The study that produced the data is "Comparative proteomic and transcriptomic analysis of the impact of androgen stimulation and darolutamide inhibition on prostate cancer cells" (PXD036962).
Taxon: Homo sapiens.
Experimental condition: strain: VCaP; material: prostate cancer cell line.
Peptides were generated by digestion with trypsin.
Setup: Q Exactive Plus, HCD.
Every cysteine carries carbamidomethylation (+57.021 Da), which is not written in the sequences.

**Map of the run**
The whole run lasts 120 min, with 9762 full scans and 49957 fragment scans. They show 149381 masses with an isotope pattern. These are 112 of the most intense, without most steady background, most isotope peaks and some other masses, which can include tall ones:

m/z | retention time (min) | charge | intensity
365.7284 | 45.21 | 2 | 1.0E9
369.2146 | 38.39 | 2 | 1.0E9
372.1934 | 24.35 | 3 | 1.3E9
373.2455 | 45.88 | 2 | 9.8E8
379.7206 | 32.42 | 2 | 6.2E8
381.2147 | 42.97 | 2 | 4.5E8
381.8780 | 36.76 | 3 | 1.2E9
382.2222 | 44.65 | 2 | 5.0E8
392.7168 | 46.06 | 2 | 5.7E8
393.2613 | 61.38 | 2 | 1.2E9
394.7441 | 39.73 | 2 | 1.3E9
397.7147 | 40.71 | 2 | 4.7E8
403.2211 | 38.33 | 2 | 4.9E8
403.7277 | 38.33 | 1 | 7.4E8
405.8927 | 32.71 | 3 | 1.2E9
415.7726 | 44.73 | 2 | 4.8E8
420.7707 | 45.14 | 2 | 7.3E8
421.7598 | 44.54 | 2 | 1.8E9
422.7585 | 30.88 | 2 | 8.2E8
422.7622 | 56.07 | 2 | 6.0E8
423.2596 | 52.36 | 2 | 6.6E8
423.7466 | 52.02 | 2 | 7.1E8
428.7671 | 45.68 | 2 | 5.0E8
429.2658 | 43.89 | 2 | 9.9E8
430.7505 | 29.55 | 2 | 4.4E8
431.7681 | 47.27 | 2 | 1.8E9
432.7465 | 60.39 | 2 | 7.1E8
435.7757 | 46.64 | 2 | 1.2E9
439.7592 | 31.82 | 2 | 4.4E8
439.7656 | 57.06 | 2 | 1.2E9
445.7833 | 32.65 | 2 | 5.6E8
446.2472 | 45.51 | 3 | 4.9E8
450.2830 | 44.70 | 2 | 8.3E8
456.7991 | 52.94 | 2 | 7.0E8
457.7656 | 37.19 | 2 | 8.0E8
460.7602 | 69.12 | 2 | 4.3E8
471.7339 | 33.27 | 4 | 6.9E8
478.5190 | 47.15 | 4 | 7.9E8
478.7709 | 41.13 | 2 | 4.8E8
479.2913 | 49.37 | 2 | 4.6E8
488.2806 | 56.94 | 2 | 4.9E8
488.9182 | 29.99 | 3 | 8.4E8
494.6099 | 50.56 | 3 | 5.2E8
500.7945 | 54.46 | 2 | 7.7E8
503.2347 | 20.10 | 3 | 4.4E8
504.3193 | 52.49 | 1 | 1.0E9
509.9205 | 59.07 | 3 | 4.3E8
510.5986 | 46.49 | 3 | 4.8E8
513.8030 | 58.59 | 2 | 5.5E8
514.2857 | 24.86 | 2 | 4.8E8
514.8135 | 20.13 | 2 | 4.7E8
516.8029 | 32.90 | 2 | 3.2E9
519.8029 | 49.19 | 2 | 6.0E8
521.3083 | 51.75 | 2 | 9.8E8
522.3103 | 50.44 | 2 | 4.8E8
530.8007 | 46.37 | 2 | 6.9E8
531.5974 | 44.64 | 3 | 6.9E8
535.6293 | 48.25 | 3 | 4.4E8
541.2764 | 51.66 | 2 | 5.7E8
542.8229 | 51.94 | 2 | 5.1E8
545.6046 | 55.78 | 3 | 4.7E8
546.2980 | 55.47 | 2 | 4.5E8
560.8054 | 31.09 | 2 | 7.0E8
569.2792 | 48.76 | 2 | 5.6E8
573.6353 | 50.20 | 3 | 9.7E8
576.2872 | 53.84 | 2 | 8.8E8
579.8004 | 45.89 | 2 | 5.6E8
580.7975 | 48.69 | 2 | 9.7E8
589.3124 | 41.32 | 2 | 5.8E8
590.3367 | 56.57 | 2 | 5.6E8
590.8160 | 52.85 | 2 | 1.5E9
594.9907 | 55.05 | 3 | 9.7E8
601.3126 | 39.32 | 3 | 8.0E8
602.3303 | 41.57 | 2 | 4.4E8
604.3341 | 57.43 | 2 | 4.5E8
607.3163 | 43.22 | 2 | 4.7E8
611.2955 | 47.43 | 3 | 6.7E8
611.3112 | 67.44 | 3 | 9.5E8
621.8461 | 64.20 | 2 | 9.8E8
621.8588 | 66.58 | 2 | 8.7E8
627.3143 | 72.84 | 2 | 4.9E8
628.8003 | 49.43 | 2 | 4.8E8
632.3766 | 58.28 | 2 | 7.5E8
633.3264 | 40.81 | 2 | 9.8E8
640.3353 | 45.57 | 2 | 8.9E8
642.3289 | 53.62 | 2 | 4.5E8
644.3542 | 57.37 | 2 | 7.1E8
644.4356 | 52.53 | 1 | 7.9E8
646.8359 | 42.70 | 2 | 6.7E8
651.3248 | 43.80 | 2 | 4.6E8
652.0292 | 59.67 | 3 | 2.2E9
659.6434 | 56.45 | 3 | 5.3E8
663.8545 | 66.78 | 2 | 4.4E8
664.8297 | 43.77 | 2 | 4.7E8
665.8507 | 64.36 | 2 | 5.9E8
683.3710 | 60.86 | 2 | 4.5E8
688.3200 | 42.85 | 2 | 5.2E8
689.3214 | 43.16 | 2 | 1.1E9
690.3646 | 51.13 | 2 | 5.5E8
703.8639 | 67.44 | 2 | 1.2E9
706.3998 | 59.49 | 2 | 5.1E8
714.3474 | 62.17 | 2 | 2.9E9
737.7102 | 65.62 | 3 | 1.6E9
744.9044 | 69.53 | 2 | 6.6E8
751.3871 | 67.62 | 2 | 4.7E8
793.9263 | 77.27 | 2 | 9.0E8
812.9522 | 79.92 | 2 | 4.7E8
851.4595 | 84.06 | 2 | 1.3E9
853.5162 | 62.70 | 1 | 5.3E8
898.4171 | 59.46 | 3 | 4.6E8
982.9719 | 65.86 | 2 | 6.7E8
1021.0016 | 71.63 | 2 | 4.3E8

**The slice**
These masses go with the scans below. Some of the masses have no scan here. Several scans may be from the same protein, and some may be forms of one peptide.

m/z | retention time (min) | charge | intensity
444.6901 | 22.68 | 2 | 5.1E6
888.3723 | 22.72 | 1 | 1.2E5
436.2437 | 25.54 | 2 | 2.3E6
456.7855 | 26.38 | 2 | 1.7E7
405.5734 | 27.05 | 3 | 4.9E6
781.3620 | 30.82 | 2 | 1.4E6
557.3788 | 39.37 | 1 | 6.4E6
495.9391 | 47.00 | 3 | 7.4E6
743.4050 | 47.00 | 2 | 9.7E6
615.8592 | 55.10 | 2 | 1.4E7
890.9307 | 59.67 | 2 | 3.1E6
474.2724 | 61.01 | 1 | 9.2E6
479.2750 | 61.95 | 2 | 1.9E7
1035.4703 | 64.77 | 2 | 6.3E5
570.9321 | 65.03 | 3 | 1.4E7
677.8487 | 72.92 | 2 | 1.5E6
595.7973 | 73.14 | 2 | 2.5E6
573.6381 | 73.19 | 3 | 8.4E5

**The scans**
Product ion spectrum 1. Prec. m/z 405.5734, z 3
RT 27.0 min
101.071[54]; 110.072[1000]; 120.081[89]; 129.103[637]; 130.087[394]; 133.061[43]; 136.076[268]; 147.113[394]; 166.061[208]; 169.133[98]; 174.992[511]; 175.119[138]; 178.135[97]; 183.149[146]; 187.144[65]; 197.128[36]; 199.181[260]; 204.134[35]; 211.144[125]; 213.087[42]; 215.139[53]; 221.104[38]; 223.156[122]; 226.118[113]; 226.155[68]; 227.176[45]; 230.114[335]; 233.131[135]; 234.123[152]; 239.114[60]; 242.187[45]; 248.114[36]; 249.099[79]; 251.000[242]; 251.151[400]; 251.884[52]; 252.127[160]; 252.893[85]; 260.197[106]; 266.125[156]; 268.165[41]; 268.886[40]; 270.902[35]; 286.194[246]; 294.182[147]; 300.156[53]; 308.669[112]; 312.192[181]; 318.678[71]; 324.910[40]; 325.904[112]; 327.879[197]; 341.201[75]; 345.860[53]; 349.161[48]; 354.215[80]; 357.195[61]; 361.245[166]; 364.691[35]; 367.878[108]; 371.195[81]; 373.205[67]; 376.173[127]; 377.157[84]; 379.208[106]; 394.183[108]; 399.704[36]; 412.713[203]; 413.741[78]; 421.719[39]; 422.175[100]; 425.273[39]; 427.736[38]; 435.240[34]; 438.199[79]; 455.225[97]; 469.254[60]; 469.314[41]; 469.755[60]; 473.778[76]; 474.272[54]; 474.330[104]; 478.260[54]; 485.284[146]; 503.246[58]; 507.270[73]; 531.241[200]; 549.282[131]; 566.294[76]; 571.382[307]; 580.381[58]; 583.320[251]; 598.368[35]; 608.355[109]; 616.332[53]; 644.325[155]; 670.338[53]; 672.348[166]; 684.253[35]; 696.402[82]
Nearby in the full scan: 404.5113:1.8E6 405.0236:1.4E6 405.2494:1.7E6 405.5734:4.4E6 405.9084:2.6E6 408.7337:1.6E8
Peak identities: 101.071 (imm Q), 110.072 (imm H), 129.103 (y1-H2O), 130.087 (y1-NH3), 147.113 (y1), 223.156 (a2), 242.187 (y2-H2O), 251.151 (b2), 260.197 (y2), 286.194 (y5^2), 294.182 (PLT-H2O internal), 312.192 (PLT internal), 361.245 (y3), 367.878 (y9^3), 371.195 (b6^2), 379.208 (b3), 394.183 (HQQ internal), 425.273 (PLTL internal), 427.736 (b7^2), 469.254 (b8-H2O^2), 469.755 (b8-H2O^2+i), 473.778 (y8-H2O^2), 474.272 (y8-NH3^2), 474.330 (y4), 478.260 (b8^2), 507.270 (b4), 531.241 (HQQH internal), 571.382 (y5), 616.332 (a5), 644.325 (b5)
Best match: LHQQHPLTLK
Probability: 99%
Lower-ranked matches: -

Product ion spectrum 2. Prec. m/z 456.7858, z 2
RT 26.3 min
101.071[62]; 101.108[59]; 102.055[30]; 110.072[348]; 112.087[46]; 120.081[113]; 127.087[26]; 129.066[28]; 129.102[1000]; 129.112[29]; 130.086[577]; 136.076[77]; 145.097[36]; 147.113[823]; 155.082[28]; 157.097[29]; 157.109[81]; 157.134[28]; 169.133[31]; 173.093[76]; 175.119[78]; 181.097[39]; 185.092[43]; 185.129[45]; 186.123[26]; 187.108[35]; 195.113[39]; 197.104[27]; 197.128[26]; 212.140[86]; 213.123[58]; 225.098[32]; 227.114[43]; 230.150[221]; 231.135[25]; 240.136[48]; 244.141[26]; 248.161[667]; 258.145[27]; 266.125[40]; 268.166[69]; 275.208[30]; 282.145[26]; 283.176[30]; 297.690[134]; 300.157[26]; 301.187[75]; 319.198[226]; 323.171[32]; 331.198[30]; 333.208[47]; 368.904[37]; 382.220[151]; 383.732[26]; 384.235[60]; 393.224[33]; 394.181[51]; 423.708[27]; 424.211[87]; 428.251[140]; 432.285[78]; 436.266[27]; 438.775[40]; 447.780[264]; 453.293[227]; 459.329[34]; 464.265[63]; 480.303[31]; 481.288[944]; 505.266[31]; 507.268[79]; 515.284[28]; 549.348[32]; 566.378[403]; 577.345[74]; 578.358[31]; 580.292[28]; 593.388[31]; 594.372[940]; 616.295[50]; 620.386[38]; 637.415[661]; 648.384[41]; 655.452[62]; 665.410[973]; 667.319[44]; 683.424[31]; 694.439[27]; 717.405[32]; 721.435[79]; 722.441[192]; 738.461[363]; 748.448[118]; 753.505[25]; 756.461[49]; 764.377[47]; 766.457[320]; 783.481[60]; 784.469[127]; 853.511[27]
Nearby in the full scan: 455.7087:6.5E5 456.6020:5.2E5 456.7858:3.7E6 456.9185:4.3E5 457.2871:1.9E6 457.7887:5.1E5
Peak identities: 101.108 (imm K), 112.087 (imm R-NH3), 127.087 (GP-CO internal), 129.102 (y1-H2O), 129.112 (a1), 130.086 (y1-NH3), 145.097 (AT-CO internal), 147.113 (y1), 155.082 (GP internal), 157.134 (LA-CO internal), 173.093 (AT internal), 185.129 (LA internal), 197.104 (b2-NH3), 230.150 (y2-H2O), 231.135 (y2-NH3), 248.161 (y2), 268.166 (PAV internal), 297.690 (b6^2), 301.187 (y3-H2O), 319.198 (y3), 333.208 (b7^2), 382.220 (b4), 383.732 (b8^2), 432.285 (y4), 447.780 (precursor-H2O^2), 453.293 (a5), 464.265 (b5-NH3), 481.288 (b5), 566.378 (a6), 577.345 (b6-NH3), 594.372 (b6), 637.415 (a7), 648.384 (b7-NH3), 665.410 (b7), 738.461 (a8), 748.448 (b8-H2O), 756.461 (y8), 766.457 (b8)
Best match: RGPAVLATK
Probability: 99%
Lower-ranked matches: -

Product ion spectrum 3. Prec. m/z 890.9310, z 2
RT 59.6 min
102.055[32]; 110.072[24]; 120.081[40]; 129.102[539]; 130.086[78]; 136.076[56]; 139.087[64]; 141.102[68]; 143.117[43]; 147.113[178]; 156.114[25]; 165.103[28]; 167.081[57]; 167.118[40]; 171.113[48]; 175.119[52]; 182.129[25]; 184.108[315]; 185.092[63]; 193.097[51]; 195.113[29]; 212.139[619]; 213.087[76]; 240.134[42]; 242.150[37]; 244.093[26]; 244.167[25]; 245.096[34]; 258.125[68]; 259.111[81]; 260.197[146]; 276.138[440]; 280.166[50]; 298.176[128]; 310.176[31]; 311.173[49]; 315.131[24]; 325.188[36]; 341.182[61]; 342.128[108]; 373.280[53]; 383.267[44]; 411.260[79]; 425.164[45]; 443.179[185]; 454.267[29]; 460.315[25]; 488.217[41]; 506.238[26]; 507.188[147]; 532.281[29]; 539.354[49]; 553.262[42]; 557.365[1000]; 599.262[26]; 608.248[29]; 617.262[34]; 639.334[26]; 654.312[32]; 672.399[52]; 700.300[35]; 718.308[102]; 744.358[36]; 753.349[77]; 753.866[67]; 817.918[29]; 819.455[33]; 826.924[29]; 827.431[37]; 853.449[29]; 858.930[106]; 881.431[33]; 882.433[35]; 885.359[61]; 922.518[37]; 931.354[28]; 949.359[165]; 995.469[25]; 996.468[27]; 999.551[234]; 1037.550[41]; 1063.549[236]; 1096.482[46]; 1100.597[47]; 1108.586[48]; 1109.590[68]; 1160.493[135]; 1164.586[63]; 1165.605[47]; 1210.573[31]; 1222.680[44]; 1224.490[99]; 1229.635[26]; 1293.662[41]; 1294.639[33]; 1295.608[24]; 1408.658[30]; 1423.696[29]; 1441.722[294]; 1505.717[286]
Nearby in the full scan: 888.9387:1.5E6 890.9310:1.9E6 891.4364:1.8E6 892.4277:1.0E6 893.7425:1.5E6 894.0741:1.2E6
Peak identities: 102.055 (imm E), 120.081 (imm F), 129.102 (y1-H2O), 130.086 (y1-NH3), 147.113 (y1), 212.139 (b2-CH4SO), 258.125 (b2-H2O), 259.111 (b2-NH3), 260.197 (y2), 276.138 (b2), 280.166 (PSL-H2O internal), 298.176 (PSL internal), 341.182 (KPD internal), 342.128 (PDE internal), 373.280 (y3), 411.260 (PSLL internal), 443.179 (PDET internal), 460.315 (y4), 488.217 (b4), 507.188 (PM[Oxidation]FD internal), 532.281 (y9^2), 539.354 (y5-H2O), 553.262 (b5-CH4SO), 557.365 (y5), 617.262 (b5), 654.312 (b6-CH4SO), 672.399 (y6), 700.300 (b6-H2O), 718.308 (b6), 744.358 (y13-H2O^2), 819.455 (y7), 858.930 (precursor-CH4SO^2), 999.551 (y9-CH4SO), 1063.549 (y9), 1100.597 (y10-CH4SO), 1160.493 (b10-CH4SO), 1164.586 (y10), 1224.490 (b10), 1229.635 (y11-CH4SO), 1408.658 (y12), 1441.722 (y13-CH4SO), 1505.717 (y13)
Best match: M[Oxidation]KPDETPM[Oxidation]FDPSLLK
Probability: 99%
Lower-ranked matches: -

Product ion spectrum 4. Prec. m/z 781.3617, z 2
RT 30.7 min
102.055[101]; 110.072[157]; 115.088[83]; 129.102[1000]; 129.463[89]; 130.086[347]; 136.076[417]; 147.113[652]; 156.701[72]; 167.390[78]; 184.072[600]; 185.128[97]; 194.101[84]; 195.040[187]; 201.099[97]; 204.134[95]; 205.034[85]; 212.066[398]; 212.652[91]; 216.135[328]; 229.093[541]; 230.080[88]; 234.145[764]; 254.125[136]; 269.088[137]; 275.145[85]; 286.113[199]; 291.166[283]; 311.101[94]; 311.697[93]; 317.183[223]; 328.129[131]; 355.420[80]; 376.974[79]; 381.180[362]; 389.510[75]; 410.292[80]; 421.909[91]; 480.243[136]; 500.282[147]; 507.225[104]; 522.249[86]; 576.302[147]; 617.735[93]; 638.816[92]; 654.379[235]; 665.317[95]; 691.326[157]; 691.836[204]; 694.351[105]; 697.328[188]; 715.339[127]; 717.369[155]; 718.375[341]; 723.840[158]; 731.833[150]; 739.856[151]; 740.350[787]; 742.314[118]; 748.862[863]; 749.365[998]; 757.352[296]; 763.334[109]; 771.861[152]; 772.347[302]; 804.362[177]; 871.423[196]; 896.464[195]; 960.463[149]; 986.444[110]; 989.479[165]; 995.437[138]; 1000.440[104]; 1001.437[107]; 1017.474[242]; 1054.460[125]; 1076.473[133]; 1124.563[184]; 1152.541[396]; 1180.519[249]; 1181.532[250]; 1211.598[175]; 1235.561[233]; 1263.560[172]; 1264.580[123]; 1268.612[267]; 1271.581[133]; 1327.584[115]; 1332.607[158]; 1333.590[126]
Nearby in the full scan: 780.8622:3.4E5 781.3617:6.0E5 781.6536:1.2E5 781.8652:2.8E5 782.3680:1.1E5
Peak identities: 129.102 (y1-H2O), 130.086 (y1-NH3), 136.076 (imm Y), 147.113 (y1), 201.099 (a2), 212.066 (b2-NH3), 216.135 (y2-H2O), 229.093 (b2), 234.145 (y2), 269.088 (b3-NH3), 286.113 (b3), 317.183 (y3-CH4SO), 381.180 (y3), 480.243 (y4-CH4SO), 691.836 (y12-CH4SO^2), 715.339 (y12-NH3^2), 723.840 (y12^2), 748.862 (precursor-CH4SO^2), 749.365 (precursor-CH4SO^2+i), 757.352 (b7), 771.861 (precursor-H2O^2), 772.347 (precursor-NH3^2), 804.362 (y6), 896.464 (y7-CH4SO), 960.463 (y7), 989.479 (a9), 1000.440 (b9-NH3), 1001.437 (b9-NH3+i), 1017.474 (b9), 1152.541 (a10), 1180.519 (b10), 1181.532 (b10+i), 1211.598 (y10-CH4SO), 1327.584 (b11), 1332.607 (y11)
Best match: NNGSLDRPYYM[Oxidation]SK at M+1
Probability: 99%
Lower-ranked matches: -

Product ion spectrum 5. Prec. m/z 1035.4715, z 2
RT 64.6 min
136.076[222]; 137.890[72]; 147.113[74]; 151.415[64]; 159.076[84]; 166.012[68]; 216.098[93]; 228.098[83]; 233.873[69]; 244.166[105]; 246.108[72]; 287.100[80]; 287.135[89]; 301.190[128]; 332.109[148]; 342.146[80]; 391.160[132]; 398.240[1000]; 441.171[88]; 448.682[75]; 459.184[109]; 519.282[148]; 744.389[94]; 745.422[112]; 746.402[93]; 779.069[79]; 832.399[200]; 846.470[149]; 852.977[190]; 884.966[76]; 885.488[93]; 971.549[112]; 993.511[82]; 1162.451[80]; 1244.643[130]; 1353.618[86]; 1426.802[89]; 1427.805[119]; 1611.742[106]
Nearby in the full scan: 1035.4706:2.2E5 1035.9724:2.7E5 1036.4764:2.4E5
Peak identities: 147.113 (y1), 159.076 (TG internal), 216.098 (TGG internal), 244.166 (y2), 246.108 (a3), 287.135 (TGGA internal), 301.190 (y3), 332.109 (SED internal), 398.240 (y4), 441.171 (b6-H2O), 459.184 (b6), 745.422 (y7), 846.470 (y8), 993.511 (y9), 1611.742 (y15)
Best match: GDTGGASSEDSLM[Oxidation]TSFLPGPK
Probability: 90%
Lower-ranked matches: -

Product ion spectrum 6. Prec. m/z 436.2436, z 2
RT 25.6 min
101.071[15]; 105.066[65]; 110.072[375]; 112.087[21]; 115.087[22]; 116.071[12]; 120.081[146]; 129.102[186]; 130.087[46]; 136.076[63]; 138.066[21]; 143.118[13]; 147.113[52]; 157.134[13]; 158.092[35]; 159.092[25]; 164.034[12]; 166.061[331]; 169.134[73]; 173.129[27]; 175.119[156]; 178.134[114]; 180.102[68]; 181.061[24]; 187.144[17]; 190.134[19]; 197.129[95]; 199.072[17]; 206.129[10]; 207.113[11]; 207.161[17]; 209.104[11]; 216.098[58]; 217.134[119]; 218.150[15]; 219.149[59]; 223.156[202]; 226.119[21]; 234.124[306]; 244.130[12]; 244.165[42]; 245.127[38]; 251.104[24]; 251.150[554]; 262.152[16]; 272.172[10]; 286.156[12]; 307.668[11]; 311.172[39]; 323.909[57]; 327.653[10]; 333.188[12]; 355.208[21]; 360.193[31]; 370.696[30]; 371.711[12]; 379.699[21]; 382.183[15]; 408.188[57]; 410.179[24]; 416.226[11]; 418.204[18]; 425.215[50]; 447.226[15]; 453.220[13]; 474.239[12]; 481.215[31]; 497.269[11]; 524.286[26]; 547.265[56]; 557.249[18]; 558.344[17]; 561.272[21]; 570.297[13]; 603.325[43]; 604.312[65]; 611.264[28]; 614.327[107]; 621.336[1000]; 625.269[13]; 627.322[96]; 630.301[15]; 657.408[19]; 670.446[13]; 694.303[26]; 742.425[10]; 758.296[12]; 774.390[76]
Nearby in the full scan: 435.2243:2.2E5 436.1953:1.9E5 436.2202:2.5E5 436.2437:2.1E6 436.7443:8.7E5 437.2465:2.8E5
Peak identities: 110.072 (imm H), 112.087 (imm R-NH3), 136.076 (imm Y), 158.092 (y1-NH3), 169.134 (PV-CO internal), 175.119 (y1), 197.129 (PV internal), 223.156 (a2), 245.127 (y2-NH3), 251.104 (YS internal), 251.150 (b2), 262.152 (y2), 311.172 (y5^2), 360.193 (PVY internal), 370.696 (y6-H2O^2), 379.699 (y6^2), 408.188 (y3-NH3), 425.215 (y3), 447.226 (PVYS internal), 524.286 (y4), 603.325 (y5-H2O), 604.312 (y5-NH3), 621.336 (y5)
Best match: LHPVYSR
Probability: 99%
Lower-ranked matches: -

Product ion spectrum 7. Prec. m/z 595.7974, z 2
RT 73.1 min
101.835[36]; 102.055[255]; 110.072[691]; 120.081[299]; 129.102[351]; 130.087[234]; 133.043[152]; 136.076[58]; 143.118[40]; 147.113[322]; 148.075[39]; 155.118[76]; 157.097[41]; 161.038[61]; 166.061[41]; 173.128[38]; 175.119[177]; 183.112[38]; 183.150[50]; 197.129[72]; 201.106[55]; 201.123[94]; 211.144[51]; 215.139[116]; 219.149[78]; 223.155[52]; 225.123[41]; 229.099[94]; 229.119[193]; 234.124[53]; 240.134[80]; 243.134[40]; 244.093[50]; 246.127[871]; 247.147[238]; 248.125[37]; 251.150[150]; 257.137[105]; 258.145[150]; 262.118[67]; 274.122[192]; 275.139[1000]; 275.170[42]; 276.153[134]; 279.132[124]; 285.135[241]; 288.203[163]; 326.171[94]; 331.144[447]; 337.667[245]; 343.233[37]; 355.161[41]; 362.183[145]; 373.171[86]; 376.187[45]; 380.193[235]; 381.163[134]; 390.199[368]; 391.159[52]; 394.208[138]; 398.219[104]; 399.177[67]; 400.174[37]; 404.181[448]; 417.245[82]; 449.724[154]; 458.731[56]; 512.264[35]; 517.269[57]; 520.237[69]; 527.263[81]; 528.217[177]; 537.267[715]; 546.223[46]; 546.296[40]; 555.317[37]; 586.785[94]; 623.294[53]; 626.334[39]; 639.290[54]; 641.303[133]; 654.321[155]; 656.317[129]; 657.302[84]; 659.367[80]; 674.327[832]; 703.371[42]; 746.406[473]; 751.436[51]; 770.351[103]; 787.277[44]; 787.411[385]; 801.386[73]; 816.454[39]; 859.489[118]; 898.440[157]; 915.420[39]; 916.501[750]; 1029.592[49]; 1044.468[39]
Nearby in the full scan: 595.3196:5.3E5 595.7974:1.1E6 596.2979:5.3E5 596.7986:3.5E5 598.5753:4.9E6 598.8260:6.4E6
Peak identities: 102.055 (imm E), 110.072 (imm H), 120.081 (imm F), 129.102 (y1-H2O), 130.087 (y1-NH3), 147.113 (y1), 148.075 (a1), 201.123 (VE-CO internal), 215.139 (EI-CO internal), 223.155 (IH-CO internal), 225.123 (EI-H2O internal), 229.119 (VE internal), 234.124 (FN-CO internal), 243.134 (EI internal), 244.093 (NE internal), 247.147 (a2), 251.150 (IH internal), 257.137 (HF-CO internal), 258.145 (y2-H2O), 262.118 (FN internal), 275.139 (b2), 276.153 (y2), 285.135 (HF internal), 337.667 (y5^2), 362.183 (EIH-H2O internal), 373.171 (y3-NH3), 376.187 (a3), 380.193 (EIH internal), 390.199 (y3), 391.159 (FNE internal), 394.208 (y6^2), 398.219 (IHF internal), 399.177 (HFN internal), 404.181 (b3), 449.724 (y7-H2O^2), 458.731 (y7^2), 512.264 (IHFN internal), 517.269 (b4), 520.237 (y4-NH3), 527.263 (EIHF internal), 528.217 (HFNE internal), 537.267 (y4), 586.785 (precursor-H2O^2), 626.334 (a5), 654.321 (b5), 656.317 (y5-H2O), 657.302 (y5-NH3), 674.327 (y5), 787.411 (y6), 801.386 (b6), 898.440 (y7-H2O)
Best match: [Formyl]-FVEIHFNEK
Probability: 90%
Lower-ranked matches: -

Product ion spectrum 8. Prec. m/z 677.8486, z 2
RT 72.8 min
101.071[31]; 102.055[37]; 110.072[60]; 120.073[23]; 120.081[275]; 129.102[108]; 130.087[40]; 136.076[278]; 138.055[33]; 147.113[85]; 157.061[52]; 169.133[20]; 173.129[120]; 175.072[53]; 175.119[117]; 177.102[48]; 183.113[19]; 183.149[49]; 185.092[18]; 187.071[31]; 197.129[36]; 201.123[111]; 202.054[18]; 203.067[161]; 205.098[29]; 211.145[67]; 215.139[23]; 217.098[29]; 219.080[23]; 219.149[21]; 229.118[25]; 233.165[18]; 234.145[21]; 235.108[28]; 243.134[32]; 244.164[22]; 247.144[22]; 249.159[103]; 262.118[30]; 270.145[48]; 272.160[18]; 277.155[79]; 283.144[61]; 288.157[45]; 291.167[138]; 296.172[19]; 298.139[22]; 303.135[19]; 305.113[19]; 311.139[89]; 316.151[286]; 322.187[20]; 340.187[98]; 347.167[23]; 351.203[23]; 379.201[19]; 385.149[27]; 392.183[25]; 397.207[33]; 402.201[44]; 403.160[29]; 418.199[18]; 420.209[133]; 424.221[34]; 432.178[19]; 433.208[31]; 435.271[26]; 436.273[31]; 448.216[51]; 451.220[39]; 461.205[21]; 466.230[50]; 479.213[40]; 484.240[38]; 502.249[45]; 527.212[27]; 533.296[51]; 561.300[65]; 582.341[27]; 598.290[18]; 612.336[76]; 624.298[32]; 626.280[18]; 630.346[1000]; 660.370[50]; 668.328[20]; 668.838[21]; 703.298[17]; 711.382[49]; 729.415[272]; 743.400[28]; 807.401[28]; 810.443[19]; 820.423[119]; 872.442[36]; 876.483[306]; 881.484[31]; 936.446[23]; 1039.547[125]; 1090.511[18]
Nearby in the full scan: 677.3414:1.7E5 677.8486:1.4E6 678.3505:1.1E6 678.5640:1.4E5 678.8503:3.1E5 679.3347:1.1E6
Peak identities: 102.055 (imm E), 120.081 (imm F), 129.102 (y1-H2O), 130.087 (y1-NH3), 136.076 (imm Y), 147.113 (y1), 169.133 (VP-CO internal), 175.072 (a2), 183.149 (PL-CO internal), 197.129 (VP internal), 201.123 (DL-CO internal), 203.067 (b2), 211.145 (PL internal), 215.139 (LE-CO internal), 219.149 (FV-CO internal), 229.118 (DL internal), 234.145 (y2), 243.134 (LE internal), 247.144 (FV internal), 249.159 (LY-CO internal), 277.155 (LY internal), 283.144 (YF-CO internal), 288.157 (a3), 291.167 (y3), 298.139 (b3-H2O), 311.139 (YF internal), 316.151 (b3), 340.187 (PLE internal), 392.183 (DLY internal), 397.207 (PLEG internal), 402.201 (y4-H2O), 420.209 (y4), 424.221 (LYF internal), 451.220 (a4), 461.205 (b4-H2O), 479.213 (b4), 484.240 (PLEGS internal), 533.296 (y5), 598.290 (a5), 612.336 (y6-H2O), 626.280 (b5), 630.346 (y6), 668.838 (precursor-H2O^2), 729.415 (y7), 876.483 (y8), 1039.547 (y9)
Best match: SDLYFVPLEGSK
Probability: 99%
Lower-ranked matches: -
Probable co-eluting peptide: EGFSIPVSADGFK [z=2] - 187.071 (b2), 351.203 (y3), 466.230 (y4), 624.298 (y6), 820.423 (y8)

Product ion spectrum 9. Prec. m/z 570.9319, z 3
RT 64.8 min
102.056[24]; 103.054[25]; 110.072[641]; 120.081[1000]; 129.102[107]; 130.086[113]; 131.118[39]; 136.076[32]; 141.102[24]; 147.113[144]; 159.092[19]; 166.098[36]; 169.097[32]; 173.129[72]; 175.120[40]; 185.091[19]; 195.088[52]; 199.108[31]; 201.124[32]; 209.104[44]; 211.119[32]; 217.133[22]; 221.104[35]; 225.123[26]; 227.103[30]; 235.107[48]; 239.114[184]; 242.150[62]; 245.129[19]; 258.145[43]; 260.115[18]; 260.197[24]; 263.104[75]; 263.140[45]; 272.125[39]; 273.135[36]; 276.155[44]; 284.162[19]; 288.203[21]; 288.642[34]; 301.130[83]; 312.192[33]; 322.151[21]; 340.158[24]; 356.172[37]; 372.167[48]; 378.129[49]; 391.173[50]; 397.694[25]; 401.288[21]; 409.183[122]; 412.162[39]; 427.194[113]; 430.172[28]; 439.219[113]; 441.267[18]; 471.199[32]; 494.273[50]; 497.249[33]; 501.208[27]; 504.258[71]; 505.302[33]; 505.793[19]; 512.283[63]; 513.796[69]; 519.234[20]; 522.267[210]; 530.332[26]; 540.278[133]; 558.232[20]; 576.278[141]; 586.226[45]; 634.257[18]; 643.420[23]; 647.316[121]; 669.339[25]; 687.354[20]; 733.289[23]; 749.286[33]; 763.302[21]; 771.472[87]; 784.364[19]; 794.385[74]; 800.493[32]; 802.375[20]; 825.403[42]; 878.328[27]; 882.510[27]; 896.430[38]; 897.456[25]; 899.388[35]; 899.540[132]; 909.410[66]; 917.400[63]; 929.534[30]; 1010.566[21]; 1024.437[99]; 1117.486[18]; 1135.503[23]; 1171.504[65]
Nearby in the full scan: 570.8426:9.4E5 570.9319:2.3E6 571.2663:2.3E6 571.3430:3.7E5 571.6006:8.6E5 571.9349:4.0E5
Peak identities: 102.056 (imm E), 110.072 (imm H), 120.081 (imm F), 129.102 (y1-H2O), 130.086 (y1-NH3), 136.076 (imm Y), 147.113 (y1), 173.129 (SI-CO internal), 201.124 (SI internal), 209.104 (AH internal), 211.119 (a2), 221.104 (b2-H2O), 235.107 (FD-CO internal), 239.114 (b2), 258.145 (y2-H2O), 263.104 (FD internal), 273.135 (HY-CO internal), 276.155 (y2), 288.642 (y4^2), 301.130 (HY internal), 322.151 (b3-H2O), 340.158 (b3), 356.172 (FAH internal), 372.167 (AHY internal), 378.129 (FDD internal), 397.694 (y6^2), 409.183 (b4-H2O), 412.162 (HYE-H2O internal), 427.194 (b4), 430.172 (HYE internal), 439.219 (y3), 471.199 (DFAH internal), 501.208 (AHYE internal), 512.283 (a5), 519.234 (FAHY internal), 522.267 (b5-H2O), 540.278 (b5), 576.278 (y4), 647.316 (y5), 669.339 (b6-H2O), 784.364 (b7-H2O), 794.385 (y6), 802.375 (b7), 899.388 (b8-H2O), 909.410 (y7), 917.400 (b8), 1024.437 (y8), 1117.486 (b10-H2O), 1135.503 (b10), 1171.504 (y9)
Best match: HTTSIFDDFAHYEK
Probability: 99%
Lower-ranked matches: -

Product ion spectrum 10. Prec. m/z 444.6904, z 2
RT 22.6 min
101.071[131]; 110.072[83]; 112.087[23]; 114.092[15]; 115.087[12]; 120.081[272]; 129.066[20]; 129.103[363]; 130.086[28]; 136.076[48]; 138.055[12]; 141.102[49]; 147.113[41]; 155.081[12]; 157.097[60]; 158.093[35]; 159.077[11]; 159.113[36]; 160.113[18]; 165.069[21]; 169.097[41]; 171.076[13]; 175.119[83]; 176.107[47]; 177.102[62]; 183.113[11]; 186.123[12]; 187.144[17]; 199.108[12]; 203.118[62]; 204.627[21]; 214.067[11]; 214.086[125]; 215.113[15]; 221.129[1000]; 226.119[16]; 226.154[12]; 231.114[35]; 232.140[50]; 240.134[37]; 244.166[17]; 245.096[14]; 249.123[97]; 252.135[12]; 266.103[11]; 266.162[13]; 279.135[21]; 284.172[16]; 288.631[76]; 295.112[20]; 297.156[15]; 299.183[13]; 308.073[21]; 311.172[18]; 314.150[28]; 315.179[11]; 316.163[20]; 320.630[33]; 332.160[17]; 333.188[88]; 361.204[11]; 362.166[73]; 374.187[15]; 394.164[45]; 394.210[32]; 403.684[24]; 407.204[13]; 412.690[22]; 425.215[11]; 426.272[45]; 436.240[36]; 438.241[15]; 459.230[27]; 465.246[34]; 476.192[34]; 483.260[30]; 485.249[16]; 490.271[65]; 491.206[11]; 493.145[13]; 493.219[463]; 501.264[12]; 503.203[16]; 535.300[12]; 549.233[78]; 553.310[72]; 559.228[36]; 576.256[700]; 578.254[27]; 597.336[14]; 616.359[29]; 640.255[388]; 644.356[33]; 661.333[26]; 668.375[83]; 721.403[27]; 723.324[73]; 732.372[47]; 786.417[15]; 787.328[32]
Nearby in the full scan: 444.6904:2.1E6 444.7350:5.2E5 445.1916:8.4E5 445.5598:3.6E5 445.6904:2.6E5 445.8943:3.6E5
Peak identities: 112.087 (imm R-NH3), 120.081 (imm F), 158.093 (y1-NH3), 159.077 (TG internal), 175.119 (y1), 215.113 (y2-NH3), 221.129 (a2), 231.114 (b2-H2O), 232.140 (y2), 249.123 (b2), 288.631 (y5-CH4SO^2), 295.112 (FM[Oxidation] internal), 308.073 (M[Oxidation]C internal), 315.179 (y3-H2O), 316.163 (y3-NH3), 320.630 (y5^2), 332.160 (b3-CH4SO), 333.188 (y3), 362.166 (y6-CH4SO^2), 394.164 (y6^2), 412.690 (precursor-CH4SO^2), 476.192 (y4-NH3), 493.219 (y4), 576.256 (y5-CH4SO), 640.255 (y5), 723.324 (y6-CH4SO), 787.328 (y6)
Best match: TFM[Oxidation]CTGR
Probability: 99%
Lower-ranked matches: -

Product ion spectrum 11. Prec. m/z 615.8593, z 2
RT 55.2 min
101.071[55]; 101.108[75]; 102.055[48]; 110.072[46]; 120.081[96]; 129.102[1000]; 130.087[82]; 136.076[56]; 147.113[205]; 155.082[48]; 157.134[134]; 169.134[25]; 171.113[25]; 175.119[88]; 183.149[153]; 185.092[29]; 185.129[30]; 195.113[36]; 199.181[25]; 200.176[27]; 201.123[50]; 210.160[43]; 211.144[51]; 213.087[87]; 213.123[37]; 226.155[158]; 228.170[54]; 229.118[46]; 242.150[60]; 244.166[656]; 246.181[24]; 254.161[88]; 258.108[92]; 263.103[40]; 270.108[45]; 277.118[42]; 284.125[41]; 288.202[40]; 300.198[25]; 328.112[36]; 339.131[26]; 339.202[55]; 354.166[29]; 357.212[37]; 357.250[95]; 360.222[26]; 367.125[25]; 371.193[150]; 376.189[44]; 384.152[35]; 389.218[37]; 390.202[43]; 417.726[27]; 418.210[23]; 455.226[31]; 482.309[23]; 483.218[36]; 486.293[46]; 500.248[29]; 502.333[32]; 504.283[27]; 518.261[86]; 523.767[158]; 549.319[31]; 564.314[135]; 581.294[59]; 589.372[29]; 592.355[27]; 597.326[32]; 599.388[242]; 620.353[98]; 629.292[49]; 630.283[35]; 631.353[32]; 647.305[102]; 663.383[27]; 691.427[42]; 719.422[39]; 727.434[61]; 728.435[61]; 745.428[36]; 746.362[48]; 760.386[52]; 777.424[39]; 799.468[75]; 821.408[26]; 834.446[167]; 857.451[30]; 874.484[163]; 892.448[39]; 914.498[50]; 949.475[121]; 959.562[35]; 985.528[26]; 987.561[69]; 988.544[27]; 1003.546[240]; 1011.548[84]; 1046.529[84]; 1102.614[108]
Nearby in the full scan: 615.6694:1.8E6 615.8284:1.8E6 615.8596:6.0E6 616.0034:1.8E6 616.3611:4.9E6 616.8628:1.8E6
Peak identities: 101.071 (imm Q), 101.108 (a1), 102.055 (imm E), 120.081 (imm F), 129.102 (y1-H2O), 130.087 (y1-NH3), 147.113 (y1), 200.176 (a2), 210.160 (b2-H2O), 211.144 (b2-NH3), 226.155 (y2-H2O), 228.170 (b2), 244.166 (y2), 339.202 (b3-H2O), 357.212 (b3), 357.250 (y3), 371.193 (IQE internal), 376.189 (VEF internal), 389.218 (FIQ internal), 390.202 (EFI internal), 486.293 (y4), 504.283 (b4), 518.261 (EFIQ internal), 597.326 (y5-NH3), 727.434 (y6), 745.428 (b6), 857.451 (b7-NH3), 959.562 (a8), 985.528 (y8-H2O), 987.561 (b8), 1003.546 (y8), 1102.614 (y9)
Best match: KVEFIQELPK
Probability: 99%
Lower-ranked matches: -

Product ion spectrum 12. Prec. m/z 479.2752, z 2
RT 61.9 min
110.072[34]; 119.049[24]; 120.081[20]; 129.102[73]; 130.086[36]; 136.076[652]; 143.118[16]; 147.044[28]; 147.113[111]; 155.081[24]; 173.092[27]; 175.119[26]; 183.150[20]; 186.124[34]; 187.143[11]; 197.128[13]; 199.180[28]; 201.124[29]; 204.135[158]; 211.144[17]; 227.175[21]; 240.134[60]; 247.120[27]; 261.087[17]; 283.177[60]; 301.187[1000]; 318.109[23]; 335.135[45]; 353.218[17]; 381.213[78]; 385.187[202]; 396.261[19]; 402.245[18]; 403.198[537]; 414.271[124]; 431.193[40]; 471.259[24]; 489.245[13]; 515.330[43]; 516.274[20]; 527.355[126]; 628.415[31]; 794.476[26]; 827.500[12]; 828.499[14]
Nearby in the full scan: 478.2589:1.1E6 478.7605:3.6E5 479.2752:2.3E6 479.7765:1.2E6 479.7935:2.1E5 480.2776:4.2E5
Peak identities: 129.102 (y1-H2O), 130.086 (y1-NH3), 136.076 (imm Y), 147.113 (y1), 155.081 (PG internal), 183.150 (LP-CO internal), 186.124 (y2-H2O), 199.180 (II-CO internal), 204.135 (y2), 211.144 (LP internal), 227.175 (II internal), 261.087 (b2), 283.177 (y3-H2O), 301.187 (y3), 318.109 (b3), 381.213 (D[Dehydrated]GII internal), 396.261 (y4-H2O), 403.198 (a4), 414.271 (y4), 431.193 (b4), 527.355 (y5), 794.476 (y8)
Best match: YD[Dehydrated]GIILPGK
Probability: 90%
Lower-ranked matches: -

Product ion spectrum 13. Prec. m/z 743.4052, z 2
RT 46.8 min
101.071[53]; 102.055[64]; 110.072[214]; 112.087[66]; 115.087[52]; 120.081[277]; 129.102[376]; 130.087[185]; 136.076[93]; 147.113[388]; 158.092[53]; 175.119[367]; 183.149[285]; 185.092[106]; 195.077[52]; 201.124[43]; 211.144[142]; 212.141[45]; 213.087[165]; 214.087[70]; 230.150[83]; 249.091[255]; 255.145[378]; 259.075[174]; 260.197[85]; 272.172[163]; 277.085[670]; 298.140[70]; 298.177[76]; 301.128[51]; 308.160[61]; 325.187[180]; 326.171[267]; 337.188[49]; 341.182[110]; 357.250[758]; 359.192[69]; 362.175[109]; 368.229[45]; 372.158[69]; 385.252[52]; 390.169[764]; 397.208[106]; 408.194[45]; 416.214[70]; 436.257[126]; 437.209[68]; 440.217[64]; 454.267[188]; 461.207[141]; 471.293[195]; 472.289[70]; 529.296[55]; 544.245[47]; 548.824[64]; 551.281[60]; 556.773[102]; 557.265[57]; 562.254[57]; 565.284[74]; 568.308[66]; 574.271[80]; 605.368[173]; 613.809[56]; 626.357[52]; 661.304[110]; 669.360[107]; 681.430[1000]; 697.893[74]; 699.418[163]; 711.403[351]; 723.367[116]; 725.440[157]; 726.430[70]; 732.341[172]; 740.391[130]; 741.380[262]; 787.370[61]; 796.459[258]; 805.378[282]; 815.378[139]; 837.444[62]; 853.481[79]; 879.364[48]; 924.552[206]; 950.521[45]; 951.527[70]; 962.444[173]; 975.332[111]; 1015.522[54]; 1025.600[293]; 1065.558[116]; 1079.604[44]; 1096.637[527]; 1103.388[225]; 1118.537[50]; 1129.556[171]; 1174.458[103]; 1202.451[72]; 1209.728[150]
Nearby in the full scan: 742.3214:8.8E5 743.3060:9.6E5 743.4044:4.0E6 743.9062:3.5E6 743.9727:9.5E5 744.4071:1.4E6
Peak identities: 102.055 (imm E), 129.102 (y1-H2O), 130.087 (y1-NH3), 147.113 (y1), 183.149 (PL-CO internal), 211.144 (PL internal), 212.141 (TK-H2O internal), 213.087 (b2-CH4SO), 230.150 (TK internal), 249.091 (a2), 259.075 (b2-H2O), 260.197 (y2), 277.085 (b2), 325.187 (PLN internal), 326.171 (b3-CH4SO), 341.182 (KDP internal), 357.250 (y3), 362.175 (a3), 372.158 (b3-H2O), 390.169 (b3), 397.208 (b4-CH4SO), 416.214 (ATKD internal), 440.217 (DPLN internal), 454.267 (y4-NH3), 461.207 (b4), 471.293 (y4), 544.245 (b5-H2O), 548.824 (y10^2), 556.773 (b10-NH3^2), 562.254 (b5), 565.284 (b10^2), 605.368 (y11^2), 613.809 (b11^2), 681.430 (y6), 711.403 (precursor-CH4SO^2), 741.380 (b7-CH4SO), 787.370 (b7-H2O), 796.459 (y7), 805.378 (b7), 924.552 (y8), 1015.522 (b9), 1025.600 (y9), 1065.558 (b10-CH4SO), 1079.604 (y10-NH3), 1096.637 (y10), 1129.556 (b10), 1209.728 (y11)
Best match: M[Oxidation]EIATKDPLNPIK
Probability: 99%
Lower-ranked matches: -

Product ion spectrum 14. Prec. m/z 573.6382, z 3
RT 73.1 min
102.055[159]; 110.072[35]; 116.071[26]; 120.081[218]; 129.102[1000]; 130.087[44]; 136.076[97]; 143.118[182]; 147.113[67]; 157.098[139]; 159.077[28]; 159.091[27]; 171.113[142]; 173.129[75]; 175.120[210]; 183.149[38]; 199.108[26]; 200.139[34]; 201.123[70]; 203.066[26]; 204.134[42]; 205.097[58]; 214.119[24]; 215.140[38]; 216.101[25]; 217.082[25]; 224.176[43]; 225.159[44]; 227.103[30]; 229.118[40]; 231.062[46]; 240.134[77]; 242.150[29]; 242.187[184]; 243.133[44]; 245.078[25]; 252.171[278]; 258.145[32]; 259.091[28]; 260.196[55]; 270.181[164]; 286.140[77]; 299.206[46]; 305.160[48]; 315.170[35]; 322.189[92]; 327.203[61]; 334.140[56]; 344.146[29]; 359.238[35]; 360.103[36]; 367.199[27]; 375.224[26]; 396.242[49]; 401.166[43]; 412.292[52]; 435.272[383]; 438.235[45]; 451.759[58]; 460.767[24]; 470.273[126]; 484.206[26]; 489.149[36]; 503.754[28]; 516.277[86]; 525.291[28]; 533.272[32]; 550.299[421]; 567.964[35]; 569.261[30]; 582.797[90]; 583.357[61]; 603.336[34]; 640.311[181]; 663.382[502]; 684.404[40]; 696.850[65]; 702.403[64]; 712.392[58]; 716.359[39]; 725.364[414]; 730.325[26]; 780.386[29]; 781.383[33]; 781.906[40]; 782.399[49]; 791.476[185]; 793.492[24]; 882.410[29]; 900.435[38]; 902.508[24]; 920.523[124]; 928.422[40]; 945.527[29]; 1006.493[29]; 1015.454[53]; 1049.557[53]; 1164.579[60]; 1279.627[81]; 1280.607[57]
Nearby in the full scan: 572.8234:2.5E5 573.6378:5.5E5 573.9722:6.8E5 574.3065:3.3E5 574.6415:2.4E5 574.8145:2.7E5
Peak identities: 102.055 (imm E), 120.081 (imm F), 129.102 (a1), 143.118 (IG-CO internal), 157.098 (b1), 171.113 (IG internal), 175.120 (y1), 201.123 (LD-CO internal), 203.066 (DD-CO internal), 217.082 (DE-CO internal), 229.118 (LD internal), 231.062 (DD internal), 240.134 (EK-H2O internal), 242.187 (a2), 245.078 (DE internal), 252.171 (b2-H2O), 258.145 (EK internal), 259.091 (EE internal), 270.181 (b2), 286.140 (GLD internal), 299.206 (a3), 305.160 (y2-NH3), 322.189 (y2), 327.203 (b3), 344.146 (LDD internal), 360.103 (DDE internal), 396.242 (y6^2), 401.166 (GLDD internal), 435.272 (y3), 451.759 (y7-H2O^2), 460.767 (y7^2), 489.149 (DDEE internal), 516.277 (y8-H2O^2), 525.291 (y8^2), 533.272 (y4-NH3), 550.299 (y4), 567.964 (precursor-NH3^3), 582.797 (y9^2), 640.311 (y10^2), 663.382 (y5), 696.850 (y11^2), 716.359 (y12-H2O^2), 725.364 (y12^2), 781.383 (b7-H2O), 781.906 (y13^2), 791.476 (y6), 900.435 (a8), 902.508 (y7-H2O), 920.523 (y7), 928.422 (b8), 1049.557 (y8), 1164.579 (y9), 1279.627 (y10)
Best match: [Formyl]-KIGLDDEEKLDLFR
Probability: 85%
Lower-ranked matches: -

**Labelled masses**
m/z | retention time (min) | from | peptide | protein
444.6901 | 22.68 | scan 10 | TFM[Oxidation]CTGR | DHCR24
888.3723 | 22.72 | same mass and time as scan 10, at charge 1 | TFM[Oxidation]CTGR | DHCR24
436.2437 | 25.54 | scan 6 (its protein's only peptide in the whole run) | LHPVYSR | PPIP5K2 (rests on one peptide)
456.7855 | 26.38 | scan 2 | RGPAVLATK | MYO6
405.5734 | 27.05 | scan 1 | LHQQHPLTLK | PRKCZ
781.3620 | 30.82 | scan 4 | NNGSLDRPYYM[Oxidation]SK at M+1 | SLC44A4
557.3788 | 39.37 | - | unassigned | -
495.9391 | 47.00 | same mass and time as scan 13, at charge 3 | M[Oxidation]EIATKDPLNPIK | PPA1
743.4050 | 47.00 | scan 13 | M[Oxidation]EIATKDPLNPIK | PPA1
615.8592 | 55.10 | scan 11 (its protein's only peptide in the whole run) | KVEFIQELPK | ACSM3 (rests on one peptide)
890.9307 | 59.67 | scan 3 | M[Oxidation]KPDETPM[Oxidation]FDPSLLK | GNPNAT1
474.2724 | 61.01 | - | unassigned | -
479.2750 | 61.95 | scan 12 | YD[Dehydrated]GIILPGK | RPL11
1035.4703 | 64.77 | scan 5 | GDTGGASSEDSLM[Oxidation]TSFLPGPK | -
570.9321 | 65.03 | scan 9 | HTTSIFDDFAHYEK | YTHDF1 (or a close relative)
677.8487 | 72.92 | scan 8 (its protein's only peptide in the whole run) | SDLYFVPLEGSK | ATN1 (rests on one peptide)
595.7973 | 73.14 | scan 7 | [Formyl]-FVEIHFNEK | MYO6
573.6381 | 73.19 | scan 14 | [Formyl]-KIGLDDEEKLDLFR | MYO6

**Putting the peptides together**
- Scans 2, 7 and 14: 3 peptides of Unconventional myosin-VI (MYO6, Q9UM54). These scans cover residues 209-217, 326-339 and 1068-1076 of its 1294 residues.